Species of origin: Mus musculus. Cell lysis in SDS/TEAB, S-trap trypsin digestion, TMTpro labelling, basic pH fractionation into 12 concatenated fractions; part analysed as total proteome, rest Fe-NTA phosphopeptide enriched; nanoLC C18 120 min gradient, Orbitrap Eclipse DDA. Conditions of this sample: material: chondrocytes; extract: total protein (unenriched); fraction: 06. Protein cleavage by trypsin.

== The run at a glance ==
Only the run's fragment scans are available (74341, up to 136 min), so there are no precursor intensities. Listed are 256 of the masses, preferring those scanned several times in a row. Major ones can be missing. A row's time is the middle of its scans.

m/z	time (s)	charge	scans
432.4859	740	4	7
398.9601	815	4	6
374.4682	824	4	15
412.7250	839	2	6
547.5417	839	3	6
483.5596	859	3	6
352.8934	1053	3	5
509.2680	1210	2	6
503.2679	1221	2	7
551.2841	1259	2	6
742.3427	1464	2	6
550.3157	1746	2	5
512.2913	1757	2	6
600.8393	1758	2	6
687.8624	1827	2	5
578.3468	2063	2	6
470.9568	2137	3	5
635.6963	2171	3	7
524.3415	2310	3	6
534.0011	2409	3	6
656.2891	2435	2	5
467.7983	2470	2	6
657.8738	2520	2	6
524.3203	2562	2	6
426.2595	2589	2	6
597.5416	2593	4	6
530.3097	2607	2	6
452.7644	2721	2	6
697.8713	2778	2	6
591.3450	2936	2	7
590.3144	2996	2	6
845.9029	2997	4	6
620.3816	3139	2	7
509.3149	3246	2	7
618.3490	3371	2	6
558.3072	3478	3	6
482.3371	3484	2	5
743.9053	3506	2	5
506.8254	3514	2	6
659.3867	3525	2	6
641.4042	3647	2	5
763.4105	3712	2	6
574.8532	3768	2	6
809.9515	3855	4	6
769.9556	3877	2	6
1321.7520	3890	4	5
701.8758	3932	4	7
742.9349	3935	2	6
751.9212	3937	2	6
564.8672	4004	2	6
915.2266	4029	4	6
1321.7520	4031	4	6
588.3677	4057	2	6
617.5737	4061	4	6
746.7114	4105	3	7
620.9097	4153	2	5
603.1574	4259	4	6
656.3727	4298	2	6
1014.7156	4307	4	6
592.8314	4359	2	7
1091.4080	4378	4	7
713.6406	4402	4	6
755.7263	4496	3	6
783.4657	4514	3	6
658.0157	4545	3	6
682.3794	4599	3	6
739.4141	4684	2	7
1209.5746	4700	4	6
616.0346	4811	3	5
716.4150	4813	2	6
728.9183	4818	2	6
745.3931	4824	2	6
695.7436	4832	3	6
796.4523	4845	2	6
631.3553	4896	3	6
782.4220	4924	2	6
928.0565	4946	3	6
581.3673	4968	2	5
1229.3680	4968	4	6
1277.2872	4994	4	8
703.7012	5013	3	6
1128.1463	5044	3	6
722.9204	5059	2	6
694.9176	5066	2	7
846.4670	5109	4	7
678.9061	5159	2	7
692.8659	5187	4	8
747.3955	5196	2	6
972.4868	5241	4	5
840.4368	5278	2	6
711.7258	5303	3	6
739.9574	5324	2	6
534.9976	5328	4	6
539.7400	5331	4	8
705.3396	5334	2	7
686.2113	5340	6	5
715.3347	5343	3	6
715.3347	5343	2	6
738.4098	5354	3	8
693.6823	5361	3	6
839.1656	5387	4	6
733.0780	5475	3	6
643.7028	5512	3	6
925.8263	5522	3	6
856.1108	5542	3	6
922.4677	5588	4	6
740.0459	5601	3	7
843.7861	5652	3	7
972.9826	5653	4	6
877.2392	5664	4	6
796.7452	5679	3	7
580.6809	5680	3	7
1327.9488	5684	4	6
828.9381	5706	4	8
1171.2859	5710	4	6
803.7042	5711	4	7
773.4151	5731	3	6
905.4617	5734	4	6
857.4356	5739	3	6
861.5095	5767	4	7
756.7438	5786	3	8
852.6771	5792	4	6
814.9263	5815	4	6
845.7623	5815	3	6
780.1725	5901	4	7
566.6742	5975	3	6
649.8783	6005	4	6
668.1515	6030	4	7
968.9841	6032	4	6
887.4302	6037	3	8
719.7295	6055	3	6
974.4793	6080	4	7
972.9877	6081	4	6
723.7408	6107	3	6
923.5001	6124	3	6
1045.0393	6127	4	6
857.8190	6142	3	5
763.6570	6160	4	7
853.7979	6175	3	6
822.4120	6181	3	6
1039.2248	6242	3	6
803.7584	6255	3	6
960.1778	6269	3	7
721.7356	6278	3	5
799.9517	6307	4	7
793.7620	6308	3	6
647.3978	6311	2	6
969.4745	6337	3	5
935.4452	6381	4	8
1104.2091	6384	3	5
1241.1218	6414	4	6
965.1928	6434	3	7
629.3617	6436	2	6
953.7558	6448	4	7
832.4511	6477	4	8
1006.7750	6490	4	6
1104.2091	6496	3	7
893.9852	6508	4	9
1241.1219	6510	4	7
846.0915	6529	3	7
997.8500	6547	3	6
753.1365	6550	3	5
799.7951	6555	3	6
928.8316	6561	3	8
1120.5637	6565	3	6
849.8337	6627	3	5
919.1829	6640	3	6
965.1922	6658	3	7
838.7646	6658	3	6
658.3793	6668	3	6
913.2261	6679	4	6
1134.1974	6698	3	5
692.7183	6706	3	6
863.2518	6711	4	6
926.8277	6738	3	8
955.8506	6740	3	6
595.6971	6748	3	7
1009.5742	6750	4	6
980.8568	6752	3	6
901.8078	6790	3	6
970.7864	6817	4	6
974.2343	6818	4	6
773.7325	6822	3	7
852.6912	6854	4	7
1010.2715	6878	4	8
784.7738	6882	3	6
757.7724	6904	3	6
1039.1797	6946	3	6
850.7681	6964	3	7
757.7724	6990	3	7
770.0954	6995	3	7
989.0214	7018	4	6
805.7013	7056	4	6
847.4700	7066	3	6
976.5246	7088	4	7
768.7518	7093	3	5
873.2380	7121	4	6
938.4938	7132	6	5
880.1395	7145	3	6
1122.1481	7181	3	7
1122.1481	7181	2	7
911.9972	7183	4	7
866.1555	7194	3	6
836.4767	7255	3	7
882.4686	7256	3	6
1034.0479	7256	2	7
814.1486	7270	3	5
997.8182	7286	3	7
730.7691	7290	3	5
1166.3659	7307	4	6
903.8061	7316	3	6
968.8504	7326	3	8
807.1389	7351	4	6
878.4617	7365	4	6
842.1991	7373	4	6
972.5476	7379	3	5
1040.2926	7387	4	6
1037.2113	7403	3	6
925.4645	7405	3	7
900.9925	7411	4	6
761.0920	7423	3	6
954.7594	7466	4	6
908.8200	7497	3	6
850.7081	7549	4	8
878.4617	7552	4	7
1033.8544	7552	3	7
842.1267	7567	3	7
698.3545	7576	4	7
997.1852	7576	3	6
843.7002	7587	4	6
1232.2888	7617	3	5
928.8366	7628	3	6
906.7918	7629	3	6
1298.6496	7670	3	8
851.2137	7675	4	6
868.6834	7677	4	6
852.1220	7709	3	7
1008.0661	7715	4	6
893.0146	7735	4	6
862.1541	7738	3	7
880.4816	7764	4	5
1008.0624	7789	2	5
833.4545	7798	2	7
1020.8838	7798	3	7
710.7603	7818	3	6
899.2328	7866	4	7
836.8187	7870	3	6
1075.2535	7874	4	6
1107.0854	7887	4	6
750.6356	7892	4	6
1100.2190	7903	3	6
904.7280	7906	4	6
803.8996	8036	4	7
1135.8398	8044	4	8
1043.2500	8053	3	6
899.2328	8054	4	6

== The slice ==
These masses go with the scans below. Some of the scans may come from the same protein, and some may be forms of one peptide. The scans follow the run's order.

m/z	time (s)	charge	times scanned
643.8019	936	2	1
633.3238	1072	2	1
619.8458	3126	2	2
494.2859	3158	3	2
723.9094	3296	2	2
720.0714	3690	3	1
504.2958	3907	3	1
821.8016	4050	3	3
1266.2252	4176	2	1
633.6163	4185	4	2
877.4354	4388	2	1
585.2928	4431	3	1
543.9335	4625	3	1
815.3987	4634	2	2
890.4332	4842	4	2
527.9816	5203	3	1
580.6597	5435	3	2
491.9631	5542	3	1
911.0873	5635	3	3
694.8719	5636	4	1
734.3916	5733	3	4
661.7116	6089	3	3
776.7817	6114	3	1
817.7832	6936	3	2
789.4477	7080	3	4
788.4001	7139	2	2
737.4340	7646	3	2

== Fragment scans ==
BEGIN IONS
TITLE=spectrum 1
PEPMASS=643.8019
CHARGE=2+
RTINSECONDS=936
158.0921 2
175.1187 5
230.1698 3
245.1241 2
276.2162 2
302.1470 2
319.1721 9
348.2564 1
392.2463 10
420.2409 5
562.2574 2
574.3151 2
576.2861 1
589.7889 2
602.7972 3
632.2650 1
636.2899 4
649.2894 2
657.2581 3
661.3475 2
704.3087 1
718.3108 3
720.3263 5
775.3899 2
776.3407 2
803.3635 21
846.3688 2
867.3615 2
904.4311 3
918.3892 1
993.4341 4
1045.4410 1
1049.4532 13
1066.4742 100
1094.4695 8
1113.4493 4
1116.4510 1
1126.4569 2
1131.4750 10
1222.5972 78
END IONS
Ions assigned:
| m/z | ion |
|---|---|
| 158.09 | y1-NH3 |
| 175.12 | y1 |
| 245.12 | y2-NH3 |
| 302.15 | y3-NH3 |
| 319.17 | y3 |
| 392.25 | a1 |
| 420.24 | b1 |
| 562.26 | y5 |
| 574.32 | b3-CH4SO |
| 632.27 | y6-NH3 |
| 649.29 | y6 |
| 661.35 | b4-CH4SO |
| 720.33 | y7 |
| 775.39 | b5-CH4SO |
| 803.36 | y8-CH4SO |
| 867.36 | y8 |
| 904.43 | b6-CH4SO |
| 1094.47 | b8-H2O |
Best candidate: [TMTpro]-DM[Oxidation]ASNEGSR (99%)
Protein: RNA-binding protein 10 (Rbm10, Q99KG3)

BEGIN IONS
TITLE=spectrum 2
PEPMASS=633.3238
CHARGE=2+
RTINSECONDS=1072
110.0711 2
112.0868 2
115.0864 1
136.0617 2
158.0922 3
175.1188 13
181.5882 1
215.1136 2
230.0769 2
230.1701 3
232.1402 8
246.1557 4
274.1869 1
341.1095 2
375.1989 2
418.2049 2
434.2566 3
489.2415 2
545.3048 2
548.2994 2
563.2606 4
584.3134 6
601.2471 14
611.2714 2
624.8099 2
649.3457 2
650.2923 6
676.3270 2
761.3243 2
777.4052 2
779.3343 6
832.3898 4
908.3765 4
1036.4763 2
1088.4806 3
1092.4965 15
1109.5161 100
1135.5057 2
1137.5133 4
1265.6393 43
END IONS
Ions assigned:
| m/z | ion |
|---|---|
| 112.09 | R-NH3 immonium |
| 158.09 | y1-NH3 |
| 175.12 | y1 |
| 215.11 | y2-NH3 |
| 232.14 | y2 |
| 418.20 | y4 |
| 434.26 | b1 |
| 489.24 | y5 |
| 548.30 | b2 |
| 624.81 | parent-NH3^2+ |
| 649.35 | b3 |
| 777.41 | b4 |
| 832.39 | y8 |
| 1265.64 | parent |
Best candidate: [TMTpro]-ENTQAGEGR (99%)
Protein: Golgi apparatus protein 1 (Glg1, Q61543)

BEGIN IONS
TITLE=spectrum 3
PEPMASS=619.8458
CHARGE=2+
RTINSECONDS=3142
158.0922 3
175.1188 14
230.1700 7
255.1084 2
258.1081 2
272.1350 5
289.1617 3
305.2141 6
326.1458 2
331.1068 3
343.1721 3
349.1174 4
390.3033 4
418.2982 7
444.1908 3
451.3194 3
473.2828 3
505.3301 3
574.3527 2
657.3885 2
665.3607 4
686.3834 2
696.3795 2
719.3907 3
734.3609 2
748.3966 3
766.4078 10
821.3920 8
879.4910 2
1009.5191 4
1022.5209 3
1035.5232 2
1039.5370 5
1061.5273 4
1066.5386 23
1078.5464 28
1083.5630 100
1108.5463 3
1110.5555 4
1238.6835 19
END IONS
Ions assigned:
| m/z | ion |
|---|---|
| 158.09 | y1-NH3 |
| 175.12 | y1 |
| 272.14 | y2-NH3 |
| 289.16 | y2 |
| 305.21 | cleaved tag |
| 331.11 | internal-SC[Carbamidomethyl]T-H2O |
| 343.17 | y3-NH3 |
| 349.12 | internal-SC[Carbamidomethyl]T |
| 390.30 | a1 |
| 418.30 | b1 |
| 473.28 | y4 |
| 505.33 | b2 |
| 665.36 | b3 |
| 734.36 | y6 |
| 748.40 | b4-H2O |
| 766.41 | b4 |
| 821.39 | y7 |
| 879.49 | b5 |
| 1238.68 | parent |
Best candidate: [TMTpro]-ISC[Carbamidomethyl]TIANR (99%)
Protein: Fibronectin (Fn1, P11276)

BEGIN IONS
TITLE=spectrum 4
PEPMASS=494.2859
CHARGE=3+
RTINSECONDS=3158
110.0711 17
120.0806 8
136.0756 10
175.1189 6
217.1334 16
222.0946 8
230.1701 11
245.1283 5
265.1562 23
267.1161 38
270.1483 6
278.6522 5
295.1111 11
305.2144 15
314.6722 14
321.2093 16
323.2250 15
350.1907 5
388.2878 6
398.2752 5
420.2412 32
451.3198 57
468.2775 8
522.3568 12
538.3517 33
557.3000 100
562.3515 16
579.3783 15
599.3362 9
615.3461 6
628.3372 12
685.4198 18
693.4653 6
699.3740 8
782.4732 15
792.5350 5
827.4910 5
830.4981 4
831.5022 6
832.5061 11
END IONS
Ions assigned:
| m/z | ion |
|---|---|
| 110.07 | H immonium |
| 120.08 | F immonium |
| 217.13 | internal-PF-CO |
| 245.13 | internal-PF |
| 270.15 | b2-H2O^2+ |
| 305.21 | cleaved tag |
| 314.67 | b3^2+ |
| 350.19 | b4^2+ |
| 420.24 | b1 |
| 451.32 | y1 |
| 538.35 | y2 |
| 557.30 | b2 |
| 628.34 | b3 |
| 685.42 | y3 |
| 699.37 | b4 |
| 782.47 | y4 |
Best candidate: [TMTpro]-N[Deamidated]HAAPFSK[TMTpro] (99%)
Protein: Heat shock 70 kDa protein 4 (Hspa4, Q61316) (or a close relative)

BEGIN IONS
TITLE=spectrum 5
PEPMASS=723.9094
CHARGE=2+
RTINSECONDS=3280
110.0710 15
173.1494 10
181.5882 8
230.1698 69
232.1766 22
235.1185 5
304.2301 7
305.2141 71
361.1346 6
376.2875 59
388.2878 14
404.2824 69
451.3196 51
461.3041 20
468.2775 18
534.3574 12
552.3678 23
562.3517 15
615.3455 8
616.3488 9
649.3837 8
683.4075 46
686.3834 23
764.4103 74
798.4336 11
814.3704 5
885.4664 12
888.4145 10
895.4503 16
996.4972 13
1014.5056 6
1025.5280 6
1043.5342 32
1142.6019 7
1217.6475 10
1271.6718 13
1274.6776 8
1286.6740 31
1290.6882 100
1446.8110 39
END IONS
Ions assigned:
| m/z | ion |
|---|---|
| 305.21 | cleaved tag |
| 361.13 | internal-GTSD |
| 376.29 | a1 |
| 404.28 | b1 |
| 451.32 | y1 |
| 461.30 | b2 |
| 534.36 | a3 |
| 552.37 | y2 |
| 562.35 | b3 |
| 649.38 | b4 |
| 683.41 | y3 |
| 764.41 | b5 |
| 798.43 | y4 |
| 885.47 | y5 |
| 895.45 | b6 |
| 996.50 | b7 |
| 1025.53 | y7-H2O |
| 1043.53 | y7 |
| 1446.81 | parent |
Best candidate: [TMTpro]-VGTSDMTK[TMTpro] (99%)
Protein: Cation-independent mannose-6-phosphate receptor (Igf2r, Q07113)

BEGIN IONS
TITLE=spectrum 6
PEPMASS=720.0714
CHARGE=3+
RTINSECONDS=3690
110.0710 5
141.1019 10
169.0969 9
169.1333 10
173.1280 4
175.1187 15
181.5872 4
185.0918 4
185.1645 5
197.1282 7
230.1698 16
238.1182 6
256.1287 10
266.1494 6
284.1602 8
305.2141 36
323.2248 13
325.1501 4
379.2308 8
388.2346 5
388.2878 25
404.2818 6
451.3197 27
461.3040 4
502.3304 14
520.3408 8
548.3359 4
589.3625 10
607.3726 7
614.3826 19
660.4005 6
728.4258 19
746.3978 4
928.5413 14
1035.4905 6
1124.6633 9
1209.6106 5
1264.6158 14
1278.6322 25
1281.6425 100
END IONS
Ions assigned:
| m/z | ion |
|---|---|
| 305.21 | cleaved tag |
| 451.32 | y1 |
| 614.38 | y2 |
| 728.43 | y3 |
| 928.54 | y5 |
| 1124.66 | y7 |
Best candidate: GDSPASSK[TMTpro]PVSINYK[TMTpro] (90%)
Protein: Fibronectin (Fn1, P11276)

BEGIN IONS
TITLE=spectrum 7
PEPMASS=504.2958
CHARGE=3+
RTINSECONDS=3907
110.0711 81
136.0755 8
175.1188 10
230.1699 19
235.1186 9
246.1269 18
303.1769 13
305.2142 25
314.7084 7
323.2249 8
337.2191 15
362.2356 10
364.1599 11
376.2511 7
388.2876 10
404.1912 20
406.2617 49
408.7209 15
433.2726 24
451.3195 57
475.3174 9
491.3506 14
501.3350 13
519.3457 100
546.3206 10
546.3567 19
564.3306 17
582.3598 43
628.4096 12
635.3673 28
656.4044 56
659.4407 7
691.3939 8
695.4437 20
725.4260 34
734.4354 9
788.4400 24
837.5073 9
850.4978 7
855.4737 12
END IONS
Ions assigned:
| m/z | ion |
|---|---|
| 110.07 | H immonium |
| 305.21 | cleaved tag |
| 406.26 | b1 |
| 408.72 | b4^2+ |
| 451.32 | y1 |
| 491.35 | a2 |
| 501.34 | b2-H2O |
| 519.35 | b2 |
| 582.36 | y2 |
| 628.41 | a3 |
| 656.40 | b3 |
| 695.44 | y3 |
| 855.47 | y4 |
Best candidate: [TMTpro]-TLHC[Carbamidomethyl]LMK[TMTpro] (99%)
Protein: Golgi apparatus protein 1 (Glg1, Q61543)

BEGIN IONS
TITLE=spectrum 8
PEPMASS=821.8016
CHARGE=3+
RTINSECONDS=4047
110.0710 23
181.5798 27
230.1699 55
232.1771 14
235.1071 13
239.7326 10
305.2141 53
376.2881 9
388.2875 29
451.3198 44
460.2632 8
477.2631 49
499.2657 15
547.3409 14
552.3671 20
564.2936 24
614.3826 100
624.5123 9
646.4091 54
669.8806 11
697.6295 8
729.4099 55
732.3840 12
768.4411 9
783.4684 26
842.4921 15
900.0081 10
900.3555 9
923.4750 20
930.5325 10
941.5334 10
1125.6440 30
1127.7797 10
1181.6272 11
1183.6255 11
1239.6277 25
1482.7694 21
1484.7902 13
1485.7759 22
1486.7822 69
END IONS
Ions assigned:
| m/z | ion |
|---|---|
| 305.21 | cleaved tag |
| 451.32 | y1 |
| 477.26 | b2 |
| 564.29 | b3 |
| 614.38 | y2 |
| 669.88 | b8^2+ |
| 729.41 | y3 |
| 732.38 | b5 |
| 842.49 | y4 |
| 1125.64 | y7 |
Best candidate: [TMTpro]-GDSPASSK[TMTpro]PVSIN[Deamidated]YK[TMTpro] (99%)
Protein: Fibronectin (Fn1, P11276)

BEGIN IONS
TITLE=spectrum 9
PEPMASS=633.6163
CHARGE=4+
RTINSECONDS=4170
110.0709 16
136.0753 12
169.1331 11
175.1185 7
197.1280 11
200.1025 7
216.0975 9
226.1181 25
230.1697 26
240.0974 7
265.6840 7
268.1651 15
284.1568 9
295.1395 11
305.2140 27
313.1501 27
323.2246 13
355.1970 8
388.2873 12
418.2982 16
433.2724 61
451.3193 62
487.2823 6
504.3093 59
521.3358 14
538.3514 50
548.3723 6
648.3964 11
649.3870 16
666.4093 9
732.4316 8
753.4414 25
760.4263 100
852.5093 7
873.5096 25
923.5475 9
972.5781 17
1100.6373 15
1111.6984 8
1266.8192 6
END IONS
Ions assigned:
| m/z | ion |
|---|---|
| 169.13 | internal-PV-CO |
| 197.13 | internal-PV |
| 200.10 | internal-AQ |
| 216.10 | internal-QS |
| 226.12 | internal-QP |
| 268.17 | internal-PVA |
| 295.14 | internal-PQS-H2O |
| 305.21 | cleaved tag |
| 313.15 | internal-PQS |
| 355.20 | internal-SPVA |
| 433.27 | b1 |
| 451.32 | y1 |
| 487.28 | b2-NH3 |
| 504.31 | b2 |
| 538.35 | y2 |
| 648.40 | y3-H2O |
| 649.39 | y3-NH3 |
| 666.41 | y3 |
| 732.43 | a4 |
| 753.44 | y4 |
| 760.43 | b4 |
| 852.51 | y5 |
| 873.51 | b5 |
| 923.55 | y6 |
| 972.58 | b6 |
| 1100.64 | b7 |
Best candidate: [TMTpro]-QAQQIVQPQSPVAVSQSK[TMTpro] (99%)
Protein: Fibronectin (Fn1, P11276)

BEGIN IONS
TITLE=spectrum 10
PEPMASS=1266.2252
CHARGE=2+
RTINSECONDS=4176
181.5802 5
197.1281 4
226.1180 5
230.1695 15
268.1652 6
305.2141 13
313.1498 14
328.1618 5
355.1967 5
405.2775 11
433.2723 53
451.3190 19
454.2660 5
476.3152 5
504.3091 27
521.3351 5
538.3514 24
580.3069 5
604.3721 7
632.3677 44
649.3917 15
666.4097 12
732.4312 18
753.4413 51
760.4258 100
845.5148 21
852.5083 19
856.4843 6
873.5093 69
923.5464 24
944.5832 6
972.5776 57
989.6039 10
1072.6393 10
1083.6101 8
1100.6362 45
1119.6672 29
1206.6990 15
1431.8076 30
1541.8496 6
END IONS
The same neutral mass as scan 9, in a different charge state and at about the same time. Shared peaks include scan 9's b6, b7, y1, y2, y3, y4, y5 and y6.
Ions assigned:
| m/z | ion |
|---|---|
| 197.13 | internal-PV |
| 226.12 | internal-QP |
| 268.17 | internal-PVA |
| 305.21 | cleaved tag |
| 313.15 | internal-PQS |
| 328.16 | internal-AQQ |
| 355.20 | internal-SPVA |
| 405.28 | a1 |
| 433.27 | b1 |
| 451.32 | y1 |
| 454.27 | internal-PVAVS |
| 476.32 | a2 |
| 504.31 | b2 |
| 538.35 | y2 |
| 580.31 | internal-PQSPVA |
| 604.37 | a3 |
| 632.37 | b3 |
| 666.41 | y3 |
| 732.43 | a4 |
| 753.44 | y4 |
| 760.43 | b4 |
| 845.51 | a5 |
| 852.51 | y5 |
| 856.48 | b5-NH3 |
| 873.51 | b5 |
| 923.55 | y6 |
| 944.58 | a6 |
| 972.58 | b6 |
| 1072.64 | a7 |
| 1083.61 | b7-NH3 |
| 1100.64 | b7 |
| 1119.67 | y8 |
| 1206.70 | y9 |
| 1431.81 | y11 |
| 1541.85 | y12-H2O |
Best candidate: [TMTpro]-QAQQIVQPQSPVAVSQSK[TMTpro] (99%)
Protein: Fibronectin (Fn1, P11276)

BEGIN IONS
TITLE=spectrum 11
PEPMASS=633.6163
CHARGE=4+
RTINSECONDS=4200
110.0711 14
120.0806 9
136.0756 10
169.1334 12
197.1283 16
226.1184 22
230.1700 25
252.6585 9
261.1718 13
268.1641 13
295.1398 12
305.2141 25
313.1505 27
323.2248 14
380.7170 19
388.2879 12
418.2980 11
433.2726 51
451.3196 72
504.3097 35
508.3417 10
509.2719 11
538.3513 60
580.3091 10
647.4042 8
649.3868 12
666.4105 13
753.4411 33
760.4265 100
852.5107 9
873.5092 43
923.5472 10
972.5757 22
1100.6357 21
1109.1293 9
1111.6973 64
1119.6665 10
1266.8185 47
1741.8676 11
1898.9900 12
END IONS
Same precursor as scan 9. Shared peaks include scan 9's b6, b7, y1, y2, y3, y4, y5 and y6.
Ions assigned:
| m/z | ion |
|---|---|
| 169.13 | internal-PV-CO |
| 197.13 | internal-PV |
| 226.12 | internal-QP |
| 268.16 | internal-PVA |
| 295.14 | internal-PQS-H2O |
| 305.21 | cleaved tag |
| 313.15 | internal-PQS |
| 433.27 | b1 |
| 451.32 | y1 |
| 504.31 | b2 |
| 509.27 | internal-PQSPV |
| 538.35 | y2 |
| 580.31 | internal-PQSPVA |
| 649.39 | y3-NH3 |
| 666.41 | y3 |
| 753.44 | y4 |
| 760.43 | b4 |
| 852.51 | y5 |
| 873.51 | b5 |
| 923.55 | y6 |
| 972.58 | b6 |
| 1100.64 | b7 |
| 1119.67 | y8 |
Best candidate: [TMTpro]-QAQQIVQPQSPVAVSQSK[TMTpro] (99%)
Protein: Fibronectin (Fn1, P11276)

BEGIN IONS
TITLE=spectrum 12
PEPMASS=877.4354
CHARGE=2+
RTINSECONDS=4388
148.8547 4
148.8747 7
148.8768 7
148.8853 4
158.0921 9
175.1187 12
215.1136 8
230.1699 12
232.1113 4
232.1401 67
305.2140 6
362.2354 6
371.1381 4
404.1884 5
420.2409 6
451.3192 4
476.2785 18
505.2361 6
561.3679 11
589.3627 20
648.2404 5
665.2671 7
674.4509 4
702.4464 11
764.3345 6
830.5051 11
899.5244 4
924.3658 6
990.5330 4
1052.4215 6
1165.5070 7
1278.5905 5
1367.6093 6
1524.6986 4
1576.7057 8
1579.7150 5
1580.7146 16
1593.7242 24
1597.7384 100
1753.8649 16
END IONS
Ions assigned:
| m/z | ion |
|---|---|
| 158.09 | y1-NH3 |
| 175.12 | y1 |
| 215.11 | y2-NH3 |
| 232.14 | y2 |
| 305.21 | cleaved tag |
| 362.24 | b1 |
| 404.19 | y4 |
| 476.28 | b2 |
| 505.24 | y5 |
| 561.37 | a3 |
| 589.36 | b3 |
| 648.24 | y6-NH3 |
| 665.27 | y6 |
| 674.45 | a4 |
| 702.45 | b4 |
| 764.33 | y7 |
| 830.51 | b5 |
| 924.37 | y8 |
| 990.53 | b6 |
| 1052.42 | y9 |
| 1165.51 | y10 |
| 1278.59 | y11 |
| 1753.86 | parent |
Best candidate: [TMTpro]-GNLLQC[Carbamidomethyl]VC[Carbamidomethyl]TGN[Deamidated]GR (99%)
Protein: Fibronectin (Fn1, P11276)

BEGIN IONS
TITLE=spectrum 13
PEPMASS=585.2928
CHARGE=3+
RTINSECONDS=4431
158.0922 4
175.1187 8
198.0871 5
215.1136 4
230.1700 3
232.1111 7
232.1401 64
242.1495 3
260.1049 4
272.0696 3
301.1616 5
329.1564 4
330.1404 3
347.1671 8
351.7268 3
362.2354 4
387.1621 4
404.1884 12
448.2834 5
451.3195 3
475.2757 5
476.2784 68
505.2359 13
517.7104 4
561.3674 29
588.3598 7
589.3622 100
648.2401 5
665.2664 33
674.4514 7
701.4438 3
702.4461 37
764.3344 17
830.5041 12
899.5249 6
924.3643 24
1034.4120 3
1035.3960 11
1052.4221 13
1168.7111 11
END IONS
Same neutral mass as scan 12, in a different charge state. Recurring here: that scan's y1, y2, y4, y5, y6, y7, y8 and y9.
Ions assigned:
| m/z | ion |
|---|---|
| 158.09 | y1-NH3 |
| 175.12 | y1 |
| 215.11 | y2-NH3 |
| 232.11 | internal-C[Carbamidomethyl]V-CO |
| 232.14 | y2 |
| 242.15 | internal-LQ |
| 260.10 | internal-C[Carbamidomethyl]V |
| 329.16 | y3-H2O |
| 330.14 | y3-NH3 |
| 347.17 | y3 |
| 362.24 | b1 |
| 387.16 | y4-NH3 |
| 404.19 | y4 |
| 448.28 | a2 |
| 476.28 | b2 |
| 505.24 | y5 |
| 517.71 | y9-H2O^2+ |
| 561.37 | a3 |
| 589.36 | b3 |
| 648.24 | y6-NH3 |
| 665.27 | y6 |
| 674.45 | a4 |
| 702.45 | b4 |
| 764.33 | y7 |
| 830.50 | b5 |
| 924.36 | y8 |
| 1034.41 | y9-H2O |
| 1035.40 | y9-NH3 |
| 1052.42 | y9 |
Best candidate: [TMTpro]-GNLLQC[Carbamidomethyl]VC[Carbamidomethyl]TGN[Deamidated]GR (99%)
Protein: Fibronectin (Fn1, P11276)

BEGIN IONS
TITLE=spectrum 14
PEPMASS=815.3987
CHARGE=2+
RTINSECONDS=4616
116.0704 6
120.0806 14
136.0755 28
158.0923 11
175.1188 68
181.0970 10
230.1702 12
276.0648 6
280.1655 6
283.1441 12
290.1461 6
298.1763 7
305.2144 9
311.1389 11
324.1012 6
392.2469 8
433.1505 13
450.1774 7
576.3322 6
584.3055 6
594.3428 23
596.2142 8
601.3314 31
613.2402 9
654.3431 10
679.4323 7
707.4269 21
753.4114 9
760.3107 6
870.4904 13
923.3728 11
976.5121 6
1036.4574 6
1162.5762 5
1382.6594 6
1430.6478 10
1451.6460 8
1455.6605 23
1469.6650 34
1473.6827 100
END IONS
Ions assigned:
| m/z | ion |
|---|---|
| 120.08 | F immonium |
| 136.08 | Y immonium |
| 158.09 | y1-NH3 |
| 175.12 | y1 |
| 276.06 | internal-C[Carbamidomethyl]D |
| 283.14 | internal-YF-CO |
| 290.15 | y2 |
| 305.21 | cleaved tag |
| 311.14 | internal-YF |
| 324.10 | internal-YC[Carbamidomethyl] |
| 392.25 | b1 |
| 433.15 | y3-NH3 |
| 450.18 | y3 |
| 576.33 | b3-H2O |
| 594.34 | b3 |
| 596.21 | y4-NH3 |
| 613.24 | y4 |
| 679.43 | a4 |
| 707.43 | b4 |
| 760.31 | y5 |
| 870.49 | b5 |
| 923.37 | y6 |
| 1036.46 | y7 |
Best candidate: [TMTpro]-STTIYFYC[Carbamidomethyl]DR (99%)
Protein: Cation-independent mannose-6-phosphate receptor (Igf2r, Q07113)

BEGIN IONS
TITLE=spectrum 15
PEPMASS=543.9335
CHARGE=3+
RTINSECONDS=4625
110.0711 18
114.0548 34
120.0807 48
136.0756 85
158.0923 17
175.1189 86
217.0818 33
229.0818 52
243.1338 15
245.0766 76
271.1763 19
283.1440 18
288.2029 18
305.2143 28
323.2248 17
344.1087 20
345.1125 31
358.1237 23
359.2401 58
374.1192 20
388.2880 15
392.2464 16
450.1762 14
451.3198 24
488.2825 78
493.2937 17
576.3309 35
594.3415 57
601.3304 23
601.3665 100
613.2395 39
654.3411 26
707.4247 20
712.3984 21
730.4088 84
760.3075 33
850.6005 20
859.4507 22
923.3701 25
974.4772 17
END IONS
Same neutral mass as scan 14, at another charge and at about the same time. Shared peaks include that scan's b1, b3, b4, y1, y3, y4, y5 and y6.
Ions assigned:
| m/z | ion |
|---|---|
| 120.08 | F immonium |
| 136.08 | Y immonium |
| 158.09 | y1-NH3 |
| 175.12 | y1 |
| 305.21 | cleaved tag |
| 392.25 | b1 |
| 450.18 | y3 |
| 493.29 | b2 |
| 576.33 | b3-H2O |
| 594.34 | b3 |
| 613.24 | y4 |
| 707.42 | b4 |
| 760.31 | y5 |
| 923.37 | y6 |
Best candidate: [TMTpro]-STTIYFYC[Carbamidomethyl]DR (99%)
Protein: Cation-independent mannose-6-phosphate receptor (Igf2r, Q07113)

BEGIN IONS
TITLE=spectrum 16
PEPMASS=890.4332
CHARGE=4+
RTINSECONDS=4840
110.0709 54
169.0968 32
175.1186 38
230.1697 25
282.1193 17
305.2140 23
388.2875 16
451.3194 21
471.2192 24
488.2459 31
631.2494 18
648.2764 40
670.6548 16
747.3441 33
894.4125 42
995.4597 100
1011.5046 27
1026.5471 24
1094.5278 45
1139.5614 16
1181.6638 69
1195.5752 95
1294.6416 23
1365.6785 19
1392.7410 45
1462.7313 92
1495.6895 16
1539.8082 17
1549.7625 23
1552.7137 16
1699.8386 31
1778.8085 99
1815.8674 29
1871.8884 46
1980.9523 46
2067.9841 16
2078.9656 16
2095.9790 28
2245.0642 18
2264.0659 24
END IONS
Ions assigned:
| m/z | ion |
|---|---|
| 110.07 | H immonium |
| 169.10 | internal-PA |
| 175.12 | y1 |
| 282.12 | internal-GHS |
| 305.21 | cleaved tag |
| 471.22 | y4-NH3 |
| 488.25 | y4 |
| 631.25 | y5-NH3 |
| 648.28 | y5 |
| 670.65 | b12^3+ |
| 747.34 | y6 |
| 894.41 | y7 |
| 995.46 | y8 |
| 1094.53 | y9 |
| 1181.66 | b5 |
| 1195.58 | y10 |
| 1294.64 | y11 |
| 1365.68 | y12 |
| 1462.73 | y13 |
| 1549.76 | y14 |
| 1815.87 | b10 |
| 2078.97 | b13-H2O |
Best candidate: [TMTpro]-EEGEK[TMTpro]PDFC[Carbamidomethyl]N[Deamidated]GHSPAVTVTFVC[Carbamidomethyl]PSER (90%)
Protein: Cation-independent mannose-6-phosphate receptor (Igf2r, Q07113)

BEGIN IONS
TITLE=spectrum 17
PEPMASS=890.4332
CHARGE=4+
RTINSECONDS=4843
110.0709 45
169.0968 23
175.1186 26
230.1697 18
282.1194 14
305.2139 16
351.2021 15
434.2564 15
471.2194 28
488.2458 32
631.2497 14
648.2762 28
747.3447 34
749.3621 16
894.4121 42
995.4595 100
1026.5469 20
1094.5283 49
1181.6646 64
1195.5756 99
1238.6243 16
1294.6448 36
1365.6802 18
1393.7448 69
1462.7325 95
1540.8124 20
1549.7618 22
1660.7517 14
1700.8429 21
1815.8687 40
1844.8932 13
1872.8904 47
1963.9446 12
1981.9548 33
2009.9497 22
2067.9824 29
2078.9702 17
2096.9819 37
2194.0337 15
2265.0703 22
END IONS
Same precursor as scan 16 and at about the same time. Recurring here: that scan's y7, y8, y9, y10, y11, y12, y13 and y14.
Ions assigned:
| m/z | ion |
|---|---|
| 110.07 | H immonium |
| 169.10 | internal-PA |
| 175.12 | y1 |
| 282.12 | internal-GHS |
| 305.21 | cleaved tag |
| 434.26 | b1 |
| 471.22 | y4-NH3 |
| 488.25 | y4 |
| 631.25 | y5-NH3 |
| 648.28 | y5 |
| 747.34 | y6 |
| 749.36 | b4 |
| 894.41 | y7 |
| 995.46 | y8 |
| 1094.53 | y9 |
| 1181.66 | b5 |
| 1195.58 | y10 |
| 1294.64 | y11 |
| 1365.68 | y12 |
| 1393.74 | b7 |
| 1462.73 | y13 |
| 1540.81 | b8 |
| 1549.76 | y14 |
| 1700.84 | b9 |
| 1815.87 | b10 |
| 1844.89 | a11 |
| 1872.89 | b11 |
| 1981.95 | a12 |
| 2009.95 | b12 |
| 2078.97 | b13-H2O |
| 2096.98 | b13 |
| 2194.03 | b14 |
| 2265.07 | b15 |
Best candidate: [TMTpro]-EEGEK[TMTpro]PDFC[Carbamidomethyl]N[Deamidated]GHSPAVTVTFVC[Carbamidomethyl]PSER (95%)
Protein: Cation-independent mannose-6-phosphate receptor (Igf2r, Q07113)

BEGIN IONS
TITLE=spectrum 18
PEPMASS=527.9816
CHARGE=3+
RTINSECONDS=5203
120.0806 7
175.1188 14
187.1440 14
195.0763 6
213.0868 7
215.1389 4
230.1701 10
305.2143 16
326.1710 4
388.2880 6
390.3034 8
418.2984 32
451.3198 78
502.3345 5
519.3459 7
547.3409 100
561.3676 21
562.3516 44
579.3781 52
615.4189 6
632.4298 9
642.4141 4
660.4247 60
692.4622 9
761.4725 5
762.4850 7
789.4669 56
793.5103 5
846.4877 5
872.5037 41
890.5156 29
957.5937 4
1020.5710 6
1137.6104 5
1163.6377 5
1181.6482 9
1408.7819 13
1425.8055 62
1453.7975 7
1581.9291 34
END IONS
Ions assigned:
| m/z | ion |
|---|---|
| 120.08 | F immonium |
| 175.12 | y1 |
| 305.21 | cleaved tag |
| 502.33 | y4 |
| 615.42 | y5 |
| 762.49 | y6 |
| 1020.57 | y8 |
| 1163.64 | b7-H2O |
| 1181.65 | b7 |
| 1581.93 | parent |
Best candidate: [TMTpro]-TREEFLTLIR (90%)
Protein: GTP cyclohydrolase 1 (Gch1, Q05915)
Further peaks fit a co-eluting peptide: [TMTpro]-IEIETLQK[TMTpro] (3+), giving y1 451.32, b2 547.34, y2 579.38, b3 660.42, y3 692.46, b4 789.47, y4 793.51, b5 890.52

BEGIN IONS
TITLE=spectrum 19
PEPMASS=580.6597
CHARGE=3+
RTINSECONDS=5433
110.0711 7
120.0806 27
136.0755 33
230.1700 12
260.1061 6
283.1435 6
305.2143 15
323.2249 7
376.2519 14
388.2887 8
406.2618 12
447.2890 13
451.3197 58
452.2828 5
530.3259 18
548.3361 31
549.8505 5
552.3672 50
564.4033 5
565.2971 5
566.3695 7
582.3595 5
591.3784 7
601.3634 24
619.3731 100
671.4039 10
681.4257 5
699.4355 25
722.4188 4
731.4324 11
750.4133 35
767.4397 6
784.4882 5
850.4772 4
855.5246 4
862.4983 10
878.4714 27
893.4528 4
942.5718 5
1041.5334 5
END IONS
Ions assigned:
| m/z | ion |
|---|---|
| 120.08 | F immonium |
| 136.08 | Y immonium |
| 260.11 | internal-MQ |
| 305.21 | cleaved tag |
| 376.25 | b1 |
| 447.29 | b2 |
| 451.32 | y1 |
| 530.33 | b3-H2O |
| 548.34 | b3 |
| 552.37 | y2 |
| 591.38 | a4 |
| 601.36 | b4-H2O |
| 619.37 | b4 |
| 681.43 | y3-H2O |
| 699.44 | y3 |
| 722.42 | a5 |
| 750.41 | b5 |
| 850.48 | a6 |
| 862.50 | y4 |
| 878.47 | b6 |
| 1041.53 | b7 |
Best candidate: [TMTpro]-AATAMQYFTK[TMTpro] (99%)
Protein: GTP cyclohydrolase 1 (Gch1, Q05915)

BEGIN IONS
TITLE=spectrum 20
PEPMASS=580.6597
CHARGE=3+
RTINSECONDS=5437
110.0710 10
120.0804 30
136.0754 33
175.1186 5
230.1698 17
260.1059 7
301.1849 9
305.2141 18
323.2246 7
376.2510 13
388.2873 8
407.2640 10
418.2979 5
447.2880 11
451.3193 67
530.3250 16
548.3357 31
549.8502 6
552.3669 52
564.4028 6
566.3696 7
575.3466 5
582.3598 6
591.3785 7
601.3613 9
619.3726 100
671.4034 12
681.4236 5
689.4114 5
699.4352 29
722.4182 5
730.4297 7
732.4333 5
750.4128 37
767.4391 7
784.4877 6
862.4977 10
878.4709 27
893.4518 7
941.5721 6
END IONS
Same precursor as scan 19 and at about the same time. The peaks in common include that scan's b3, b4, b5, b6, y1, y2, y3 and y4.
Ions assigned:
| m/z | ion |
|---|---|
| 120.08 | F immonium |
| 136.08 | Y immonium |
| 260.11 | internal-MQ |
| 305.21 | cleaved tag |
| 376.25 | b1 |
| 447.29 | b2 |
| 451.32 | y1 |
| 530.33 | b3-H2O |
| 548.34 | b3 |
| 552.37 | y2 |
| 591.38 | a4 |
| 601.36 | b4-H2O |
| 619.37 | b4 |
| 681.42 | y3-H2O |
| 699.44 | y3 |
| 722.42 | a5 |
| 750.41 | b5 |
| 862.50 | y4 |
| 878.47 | b6 |
Best candidate: [TMTpro]-AATAMQYFTK[TMTpro] (99%)
Protein: GTP cyclohydrolase 1 (Gch1, Q05915)

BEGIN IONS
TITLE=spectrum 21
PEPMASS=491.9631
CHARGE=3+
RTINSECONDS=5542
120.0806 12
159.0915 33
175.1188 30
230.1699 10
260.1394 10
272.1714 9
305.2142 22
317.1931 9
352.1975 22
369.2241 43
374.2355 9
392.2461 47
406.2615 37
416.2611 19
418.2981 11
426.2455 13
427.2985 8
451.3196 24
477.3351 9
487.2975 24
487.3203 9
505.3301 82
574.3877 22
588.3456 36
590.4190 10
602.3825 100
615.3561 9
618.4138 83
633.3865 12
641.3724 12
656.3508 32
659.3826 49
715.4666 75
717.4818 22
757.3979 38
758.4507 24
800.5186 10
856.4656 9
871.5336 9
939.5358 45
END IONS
Ions assigned:
| m/z | ion |
|---|---|
| 159.09 | W immonium |
| 175.12 | y1 |
| 272.17 | y2 |
| 305.21 | cleaved tag |
| 352.20 | y3-NH3 |
| 369.22 | y3 |
| 406.26 | b1 |
| 477.34 | a2 |
| 487.32 | b2-H2O |
| 505.33 | b2 |
| 590.42 | a3 |
| 618.41 | b3 |
| 656.35 | y5 |
| 717.48 | b4 |
| 757.40 | y6 |
| 800.52 | b5-H2O |
| 856.47 | y7 |
Best candidate: [TMTpro]-TVLVTWTPPR (99%)
Protein: Fibronectin (Fn1, P11276)

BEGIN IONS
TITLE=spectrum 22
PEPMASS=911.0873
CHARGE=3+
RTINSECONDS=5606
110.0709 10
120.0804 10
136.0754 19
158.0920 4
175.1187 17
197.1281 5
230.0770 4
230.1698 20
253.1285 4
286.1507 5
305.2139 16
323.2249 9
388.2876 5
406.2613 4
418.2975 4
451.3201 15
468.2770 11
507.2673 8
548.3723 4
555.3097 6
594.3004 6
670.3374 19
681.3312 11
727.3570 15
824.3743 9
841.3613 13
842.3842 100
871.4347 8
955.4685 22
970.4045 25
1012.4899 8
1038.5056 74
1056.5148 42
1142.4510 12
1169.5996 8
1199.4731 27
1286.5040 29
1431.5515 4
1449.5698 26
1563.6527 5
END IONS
Ions assigned:
| m/z | ion |
|---|---|
| 120.08 | F immonium |
| 136.08 | Y immonium |
| 158.09 | y1-NH3 |
| 175.12 | y1 |
| 230.08 | internal-GGD |
| 286.15 | y2-NH3 |
| 305.21 | cleaved tag |
| 468.28 | b1 |
| 507.27 | y4 |
| 555.31 | b2 |
| 594.30 | y5 |
| 670.34 | b3 |
| 681.33 | y6 |
| 727.36 | b4 |
| 824.37 | b5-H2O |
| 841.36 | y7 |
| 842.38 | b5 |
| 955.47 | b6 |
| 970.40 | y8 |
| 1038.51 | b7-H2O |
| 1056.51 | b7 |
| 1142.45 | y10 |
| 1169.60 | b8 |
| 1199.47 | y11 |
| 1286.50 | y12 |
| 1431.55 | y13-H2O |
| 1449.57 | y13 |
Best candidate: [TMTpro]-YSDGDLTLIYSGGDEC[Carbamidomethyl]SSGFQR (99%)
Protein: Cation-independent mannose-6-phosphate receptor (Igf2r, Q07113)

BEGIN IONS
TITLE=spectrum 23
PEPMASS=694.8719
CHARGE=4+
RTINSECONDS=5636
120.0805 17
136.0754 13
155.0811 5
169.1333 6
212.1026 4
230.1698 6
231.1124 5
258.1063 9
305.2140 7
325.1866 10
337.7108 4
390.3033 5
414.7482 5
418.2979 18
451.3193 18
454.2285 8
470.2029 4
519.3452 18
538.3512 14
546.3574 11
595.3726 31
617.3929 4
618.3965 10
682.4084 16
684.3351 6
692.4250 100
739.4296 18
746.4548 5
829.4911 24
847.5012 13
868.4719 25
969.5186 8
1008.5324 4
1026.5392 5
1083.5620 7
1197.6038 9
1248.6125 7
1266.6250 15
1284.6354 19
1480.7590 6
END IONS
Ions assigned:
| m/z | ion |
|---|---|
| 120.08 | F immonium |
| 136.08 | Y immonium |
| 155.08 | internal-PG |
| 258.11 | internal-QE |
| 305.21 | cleaved tag |
| 325.19 | internal-PVQ |
| 337.71 | y4-H2O^2+ |
| 390.30 | a1 |
| 418.30 | b1 |
| 451.32 | y1 |
| 454.23 | internal-PVQE |
| 519.35 | b2 |
| 538.35 | y2 |
| 595.37 | y3 |
| 682.41 | b3 |
| 692.43 | y4 |
| 739.43 | b4 |
| 868.47 | b5 |
| 969.52 | b6 |
| 1008.53 | b7-H2O |
| 1026.54 | b7 |
| 1083.56 | b8 |
| 1197.60 | b9 |
| 1266.63 | b10-H2O |
| 1284.64 | b10 |
| 1480.76 | b12 |
Best candidate: [TMTpro]-ITYGETGGNSPVQEFTVPGSK[TMTpro] (99%)
Protein: Fibronectin (Fn1, P11276)

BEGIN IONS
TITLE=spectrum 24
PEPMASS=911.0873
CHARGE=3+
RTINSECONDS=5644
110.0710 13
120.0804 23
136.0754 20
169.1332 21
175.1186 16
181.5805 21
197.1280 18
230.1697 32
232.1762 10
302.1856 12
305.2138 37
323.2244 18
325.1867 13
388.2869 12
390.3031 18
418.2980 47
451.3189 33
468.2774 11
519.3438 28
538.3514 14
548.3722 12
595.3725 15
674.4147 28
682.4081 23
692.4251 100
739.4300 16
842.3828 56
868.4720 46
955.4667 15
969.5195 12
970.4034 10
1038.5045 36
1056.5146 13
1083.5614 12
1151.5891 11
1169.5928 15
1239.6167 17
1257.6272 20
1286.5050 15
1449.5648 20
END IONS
The same precursor as scan 22. The peaks in common include that scan's b5, b6, b7, b8, y1, y8, y12 and y13.
Ions assigned:
| m/z | ion |
|---|---|
| 120.08 | F immonium |
| 136.08 | Y immonium |
| 175.12 | y1 |
| 305.21 | cleaved tag |
| 468.28 | b1 |
| 842.38 | b5 |
| 955.47 | b6 |
| 970.40 | y8 |
| 1038.50 | b7-H2O |
| 1056.51 | b7 |
| 1151.59 | b8-H2O |
| 1169.59 | b8 |
| 1286.51 | y12 |
| 1449.56 | y13 |
Best candidate: [TMTpro]-YSDGDLTLIYSGGDEC[Carbamidomethyl]SSGFQR (90%)
Protein: Cation-independent mannose-6-phosphate receptor (Igf2r, Q07113)

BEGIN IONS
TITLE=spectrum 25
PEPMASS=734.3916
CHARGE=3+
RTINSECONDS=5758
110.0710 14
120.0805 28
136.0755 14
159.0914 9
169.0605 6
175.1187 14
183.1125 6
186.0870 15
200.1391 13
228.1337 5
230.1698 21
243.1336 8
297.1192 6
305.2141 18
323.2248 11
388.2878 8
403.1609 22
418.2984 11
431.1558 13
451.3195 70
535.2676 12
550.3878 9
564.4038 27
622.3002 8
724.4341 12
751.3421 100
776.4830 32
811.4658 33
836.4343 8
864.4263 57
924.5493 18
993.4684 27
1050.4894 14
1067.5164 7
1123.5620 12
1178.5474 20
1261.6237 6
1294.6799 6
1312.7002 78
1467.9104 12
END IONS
Ions assigned:
| m/z | ion |
|---|---|
| 186.09 | internal-GQ |
| 200.14 | internal-QV-CO |
| 228.13 | internal-QV |
| 243.13 | internal-EL |
| 305.21 | cleaved tag |
| 451.32 | y1 |
| 535.27 | b2 |
| 564.40 | y2 |
| 622.30 | b3 |
| 724.43 | y3 |
| 751.34 | b4 |
| 811.47 | y4 |
| 836.43 | a5 |
| 864.43 | b5 |
| 924.55 | y5 |
| 993.47 | b6 |
| 1050.49 | b7 |
| 1178.55 | b8 |
Best candidate: [TMTpro]-DDSELEGQVISC[Carbamidomethyl]LK[TMTpro] (99%)
Protein: Golgi apparatus protein 1 (Glg1, Q61543)

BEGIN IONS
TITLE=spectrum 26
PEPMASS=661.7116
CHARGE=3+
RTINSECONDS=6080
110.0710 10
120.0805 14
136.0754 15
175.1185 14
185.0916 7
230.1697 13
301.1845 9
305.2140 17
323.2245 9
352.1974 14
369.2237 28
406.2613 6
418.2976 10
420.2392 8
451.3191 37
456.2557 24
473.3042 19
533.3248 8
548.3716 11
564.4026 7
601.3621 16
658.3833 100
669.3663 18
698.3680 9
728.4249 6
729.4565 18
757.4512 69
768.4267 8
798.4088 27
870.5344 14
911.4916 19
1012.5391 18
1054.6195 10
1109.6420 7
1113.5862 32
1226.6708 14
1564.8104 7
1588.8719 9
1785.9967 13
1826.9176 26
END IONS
Ions assigned:
| m/z | ion |
|---|---|
| 175.12 | y1 |
| 185.09 | internal-SP |
| 305.21 | cleaved tag |
| 352.20 | y3-NH3 |
| 369.22 | y3 |
| 456.26 | y4 |
| 473.30 | b2 |
| 601.36 | b3 |
| 658.38 | b4 |
| 669.37 | y6 |
| 729.46 | a5 |
| 757.45 | b5 |
| 798.41 | y7 |
| 870.53 | b6 |
| 911.49 | y8 |
| 1012.54 | y9 |
| 1054.62 | b8-H2O |
| 1113.59 | y10 |
| 1226.67 | y11 |
Best candidate: [TMTpro]-PAQGVITTLENVSPPR (99%)
Protein: Fibronectin (Fn1, P11276)

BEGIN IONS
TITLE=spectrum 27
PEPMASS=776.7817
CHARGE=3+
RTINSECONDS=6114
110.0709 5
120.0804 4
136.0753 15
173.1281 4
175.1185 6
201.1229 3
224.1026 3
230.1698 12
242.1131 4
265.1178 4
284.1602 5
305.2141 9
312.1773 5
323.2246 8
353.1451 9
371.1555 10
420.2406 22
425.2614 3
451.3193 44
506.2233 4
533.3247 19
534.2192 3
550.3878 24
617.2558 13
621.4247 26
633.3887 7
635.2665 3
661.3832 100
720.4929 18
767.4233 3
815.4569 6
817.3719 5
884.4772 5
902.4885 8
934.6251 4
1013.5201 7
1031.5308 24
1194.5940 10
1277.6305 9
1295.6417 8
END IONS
Ions assigned:
| m/z | ion |
|---|---|
| 136.08 | Y immonium |
| 173.13 | internal-TV-CO |
| 201.12 | internal-TV |
| 224.10 | internal-PGS-H2O |
| 242.11 | internal-PGS |
| 265.12 | internal-YT |
| 305.21 | cleaved tag |
| 371.16 | internal-PGSE |
| 420.24 | b1 |
| 451.32 | y1 |
| 533.32 | b2 |
| 534.22 | internal-PGSEY |
| 550.39 | y2 |
| 621.42 | y3 |
| 633.39 | a3 |
| 635.27 | internal-PGSEYT |
| 661.38 | b3 |
| 720.49 | y4 |
| 815.46 | b5 |
| 884.48 | b6-H2O |
| 902.49 | b6 |
| 934.63 | y6 |
| 1013.52 | b7-H2O |
| 1031.53 | b7 |
| 1194.59 | b8 |
| 1277.63 | b9-H2O |
| 1295.64 | b9 |
Best candidate: [TMTpro]-N[Deamidated]LQPGSEYTVTLVAVK[TMTpro] (99%)
Protein: Fibronectin (Fn1, P11276)

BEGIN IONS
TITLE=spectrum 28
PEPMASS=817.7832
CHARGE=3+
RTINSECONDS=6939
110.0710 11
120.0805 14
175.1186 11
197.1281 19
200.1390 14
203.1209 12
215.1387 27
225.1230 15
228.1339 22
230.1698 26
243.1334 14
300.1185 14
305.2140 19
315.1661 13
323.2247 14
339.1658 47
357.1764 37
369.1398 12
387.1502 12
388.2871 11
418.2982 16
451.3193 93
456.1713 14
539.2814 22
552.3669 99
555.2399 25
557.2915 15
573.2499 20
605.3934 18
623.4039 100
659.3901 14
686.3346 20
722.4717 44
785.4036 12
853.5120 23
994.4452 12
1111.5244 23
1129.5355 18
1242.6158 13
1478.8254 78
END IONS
Ions assigned:
| m/z | ion |
|---|---|
| 200.14 | internal-IN-CO |
| 215.14 | a2 |
| 225.12 | b2-H2O |
| 228.13 | internal-IN |
| 243.13 | b2 |
| 300.12 | internal-SPD |
| 305.21 | cleaved tag |
| 315.17 | internal-NLS |
| 339.17 | b3-H2O |
| 357.18 | b3 |
| 387.15 | internal-SPDS |
| 451.32 | y1 |
| 539.28 | b5-H2O |
| 552.37 | y2 |
| 557.29 | b5 |
| 573.25 | internal-PDSSSV |
| 605.39 | y3-H2O |
| 623.40 | y3 |
| 722.47 | y4 |
| 853.51 | y5 |
| 1111.52 | b11-H2O |
| 1129.54 | b11 |
| 1242.62 | b12 |
Best candidate: EINLSPDSSSVIVSGLMVATK[TMTpro] (99%)
Protein: Fibronectin (Fn1, P11276)

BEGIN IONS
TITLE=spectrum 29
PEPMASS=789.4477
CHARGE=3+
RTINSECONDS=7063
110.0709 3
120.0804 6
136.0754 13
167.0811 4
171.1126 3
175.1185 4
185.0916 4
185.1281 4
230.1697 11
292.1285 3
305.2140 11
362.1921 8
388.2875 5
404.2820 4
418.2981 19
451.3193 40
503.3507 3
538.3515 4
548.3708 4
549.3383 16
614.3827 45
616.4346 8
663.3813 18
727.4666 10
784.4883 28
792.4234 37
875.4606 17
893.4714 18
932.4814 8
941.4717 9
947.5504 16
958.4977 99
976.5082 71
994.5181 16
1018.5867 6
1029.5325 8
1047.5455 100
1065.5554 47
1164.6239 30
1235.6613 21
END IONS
Ions assigned:
| m/z | ion |
|---|---|
| 136.08 | Y immonium |
| 171.11 | internal-AV |
| 185.13 | internal-AL |
| 292.13 | internal-AYG |
| 305.21 | cleaved tag |
| 418.30 | b1 |
| 451.32 | y1 |
| 549.34 | b2 |
| 614.38 | y2 |
| 663.38 | b3 |
| 727.47 | y3 |
| 784.49 | y4 |
| 792.42 | b4 |
| 875.46 | b5-H2O |
| 893.47 | b5 |
| 947.55 | y5 |
| 976.51 | b6-H2O |
| 994.52 | b6 |
| 1018.59 | y6 |
| 1047.55 | b7-H2O |
| 1065.56 | b7 |
| 1164.62 | b8 |
| 1235.66 | b9 |
Best candidate: [TMTpro]-LMNETTAVALAYGIYK[TMTpro] (99%)
Protein: Heat shock 70 kDa protein 4 (Hspa4, Q61316) (or a close relative)

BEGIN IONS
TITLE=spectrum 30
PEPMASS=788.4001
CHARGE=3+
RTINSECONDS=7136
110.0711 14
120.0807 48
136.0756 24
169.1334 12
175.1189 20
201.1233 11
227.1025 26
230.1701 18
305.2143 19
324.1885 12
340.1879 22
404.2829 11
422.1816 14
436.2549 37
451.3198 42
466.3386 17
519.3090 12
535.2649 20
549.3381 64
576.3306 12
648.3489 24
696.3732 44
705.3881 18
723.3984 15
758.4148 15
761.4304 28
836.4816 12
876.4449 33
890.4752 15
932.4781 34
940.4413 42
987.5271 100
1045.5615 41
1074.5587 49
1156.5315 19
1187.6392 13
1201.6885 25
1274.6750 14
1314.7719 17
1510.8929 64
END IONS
Ions assigned:
| m/z | ion |
|---|---|
| 120.08 | F immonium |
| 175.12 | y1 |
| 201.12 | internal-SL |
| 227.10 | internal-PE |
| 305.21 | cleaved tag |
| 340.19 | internal-PEI |
| 422.18 | y3 |
| 436.25 | b1 |
| 535.26 | y4 |
| 549.34 | b2 |
| 648.35 | y5 |
| 696.37 | b3 |
| 761.43 | y6 |
| 876.44 | b5-CH4SO |
| 890.48 | y7 |
| 940.44 | b5 |
| 987.53 | y8 |
| 1074.56 | y9 |
| 1156.53 | b7-H2O |
| 1187.64 | y10 |
| 1274.68 | y11 |
Best candidate: [TMTpro]-MLM[Oxidation]EDFSLSPEIILSC[Carbamidomethyl]R with an M+2 precursor (99%)
Protein: Golgi apparatus protein 1 (Glg1, Q61543)

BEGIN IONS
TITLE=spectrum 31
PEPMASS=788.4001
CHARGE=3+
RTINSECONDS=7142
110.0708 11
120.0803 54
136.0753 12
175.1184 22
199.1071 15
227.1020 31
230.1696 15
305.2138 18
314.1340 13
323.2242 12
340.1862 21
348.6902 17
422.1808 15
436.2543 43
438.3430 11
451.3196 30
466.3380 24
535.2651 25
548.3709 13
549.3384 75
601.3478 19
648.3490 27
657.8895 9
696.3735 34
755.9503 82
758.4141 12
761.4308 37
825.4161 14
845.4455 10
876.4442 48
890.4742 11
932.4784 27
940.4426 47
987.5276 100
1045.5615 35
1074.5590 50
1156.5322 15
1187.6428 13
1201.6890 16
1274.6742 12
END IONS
Ions assigned:
| m/z | ion |
|---|---|
| 120.08 | F immonium |
| 175.12 | y1 |
| 199.11 | internal-PE-CO |
| 227.10 | internal-PE |
| 305.21 | cleaved tag |
| 314.13 | internal-SPE |
| 340.19 | internal-PEI |
| 422.18 | y3 |
| 436.25 | b1 |
| 535.27 | y4 |
| 549.34 | b2 |
| 648.35 | y5 |
| 696.37 | b3 |
| 761.43 | y6 |
| 825.42 | b4 |
| 876.44 | b5-CH4SO |
| 890.47 | y7 |
| 940.44 | b5 |
| 987.53 | y8 |
| 1074.56 | y9 |
| 1156.53 | b7-H2O |
| 1187.64 | y10 |
| 1274.67 | y11 |
Best candidate: [TMTpro]-MLM[Oxidation]EDFSLSPEIILSC[Carbamidomethyl]R with an M+2 precursor (99%)
Protein: Golgi apparatus protein 1 (Glg1, Q61543)

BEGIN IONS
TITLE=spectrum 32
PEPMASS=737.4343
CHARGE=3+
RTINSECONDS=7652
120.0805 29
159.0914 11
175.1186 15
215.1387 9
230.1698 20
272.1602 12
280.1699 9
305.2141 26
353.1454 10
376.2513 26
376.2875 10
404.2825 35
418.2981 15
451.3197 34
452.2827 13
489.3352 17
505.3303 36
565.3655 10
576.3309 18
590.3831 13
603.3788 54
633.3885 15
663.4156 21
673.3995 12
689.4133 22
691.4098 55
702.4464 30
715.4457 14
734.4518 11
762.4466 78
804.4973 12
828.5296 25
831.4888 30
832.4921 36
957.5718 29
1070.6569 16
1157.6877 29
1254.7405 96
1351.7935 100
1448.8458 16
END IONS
Ions assigned:
| m/z | ion |
|---|---|
| 159.09 | W immonium |
| 175.12 | y1 |
| 215.14 | internal-LT |
| 305.21 | cleaved tag |
| 376.29 | a1 |
| 404.28 | b1 |
| 505.33 | b2 |
| 663.42 | a3 |
| 673.40 | b3-H2O |
| 691.41 | b3 |
| 715.45 | y6 |
| 734.45 | a4 |
| 762.45 | b4 |
| 828.53 | y7 |
| 957.57 | y8 |
| 1070.66 | y9 |
| 1157.69 | y10 |
| 1254.74 | y11 |
| 1351.79 | y12 |
| 1448.85 | y13 |
Best candidate: [TMTpro]-VTWAPPPSIELTNLLVR (99%)
Protein: Fibronectin (Fn1, P11276)

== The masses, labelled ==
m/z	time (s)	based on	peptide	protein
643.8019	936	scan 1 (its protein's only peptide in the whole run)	[TMTpro]-DM[Oxidation]ASNEGSR	Rbm10 (rests on one peptide)
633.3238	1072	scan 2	[TMTpro]-ENTQAGEGR	Glg1
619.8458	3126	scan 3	[TMTpro]-ISC[Carbamidomethyl]TIANR	Fn1
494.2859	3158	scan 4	[TMTpro]-N[Deamidated]HAAPFSK[TMTpro]	Hspa4 (or a close relative)
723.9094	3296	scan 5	[TMTpro]-VGTSDMTK[TMTpro]	Igf2r
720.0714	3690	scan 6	GDSPASSK[TMTpro]PVSINYK[TMTpro]	Fn1
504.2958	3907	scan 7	[TMTpro]-TLHC[Carbamidomethyl]LMK[TMTpro]	Glg1
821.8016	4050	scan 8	[TMTpro]-GDSPASSK[TMTpro]PVSIN[Deamidated]YK[TMTpro]	Fn1
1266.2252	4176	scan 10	[TMTpro]-QAQQIVQPQSPVAVSQSK[TMTpro]	Fn1
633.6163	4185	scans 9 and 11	[TMTpro]-QAQQIVQPQSPVAVSQSK[TMTpro]	Fn1
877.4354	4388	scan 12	[TMTpro]-GNLLQC[Carbamidomethyl]VC[Carbamidomethyl]TGN[Deamidated]GR	Fn1
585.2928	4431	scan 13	[TMTpro]-GNLLQC[Carbamidomethyl]VC[Carbamidomethyl]TGN[Deamidated]GR	Fn1
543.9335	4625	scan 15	[TMTpro]-STTIYFYC[Carbamidomethyl]DR	Igf2r
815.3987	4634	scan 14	[TMTpro]-STTIYFYC[Carbamidomethyl]DR	Igf2r
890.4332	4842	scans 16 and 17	[TMTpro]-EEGEK[TMTpro]PDFC[Carbamidomethyl]N[Deamidated]GHSPAVTVTFVC[Carbamidomethyl]PSER	Igf2r
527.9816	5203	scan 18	[TMTpro]-TREEFLTLIR	Gch1
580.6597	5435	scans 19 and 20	[TMTpro]-AATAMQYFTK[TMTpro]	Gch1
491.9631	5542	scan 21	[TMTpro]-TVLVTWTPPR	Fn1
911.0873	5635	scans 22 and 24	[TMTpro]-YSDGDLTLIYSGGDEC[Carbamidomethyl]SSGFQR	Igf2r
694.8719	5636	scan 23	[TMTpro]-ITYGETGGNSPVQEFTVPGSK[TMTpro]	Fn1
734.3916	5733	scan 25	[TMTpro]-DDSELEGQVISC[Carbamidomethyl]LK[TMTpro]	Glg1
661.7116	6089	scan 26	[TMTpro]-PAQGVITTLENVSPPR	Fn1
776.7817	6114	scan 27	[TMTpro]-N[Deamidated]LQPGSEYTVTLVAVK[TMTpro]	Fn1
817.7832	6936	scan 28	EINLSPDSSSVIVSGLMVATK[TMTpro]	Fn1
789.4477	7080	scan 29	[TMTpro]-LMNETTAVALAYGIYK[TMTpro]	Hspa4 (or a close relative)
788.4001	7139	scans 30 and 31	[TMTpro]-MLM[Oxidation]EDFSLSPEIILSC[Carbamidomethyl]R with an M+2 precursor	Glg1
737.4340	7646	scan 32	[TMTpro]-VTWAPPPSIELTNLLVR	Fn1

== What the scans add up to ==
- Scans 2, 7, 25, 30 and 31: 4 peptides of Golgi apparatus protein 1 (Glg1, Q61543). These scans cover residues 321-329, 425-441, 457-463 and 955-968 of its 1175 residues.
- Scans 3, 6, 8, 9, 10, 11, 12, 13, 21, 23, 26, 27, 28 and 32: 10 peptides of Fibronectin (Fn1, P11276). These scans cover residues 33-50, 134-141, 254-266, 1011-1020, 1054-1069, 1375-1391, 1570-1590, 1615-1629, 1857-1877 and 1893-1908 of its 2477 residues.
- Scans 4 and 29: 2 peptides of Heat shock 70 kDa protein 4 (Hspa4, Q61316). These scans cover residues 170-185 and 423-430 of its 841 residues. Each could also come from a close relative.
- Scans 5, 14, 15, 16, 17, 22 and 24: 4 peptides of Cation-independent mannose-6-phosphate receptor (Igf2r, Q07113). These scans cover residues 262-287, 400-421, 1319-1328 and 2200-2207 of its 2483 residues.
- Scans 18, 19 and 20: 2 peptides of GTP cyclohydrolase 1 (Gch1, Q05915). These scans cover residues 89-98 and 231-240 of its 241 residues.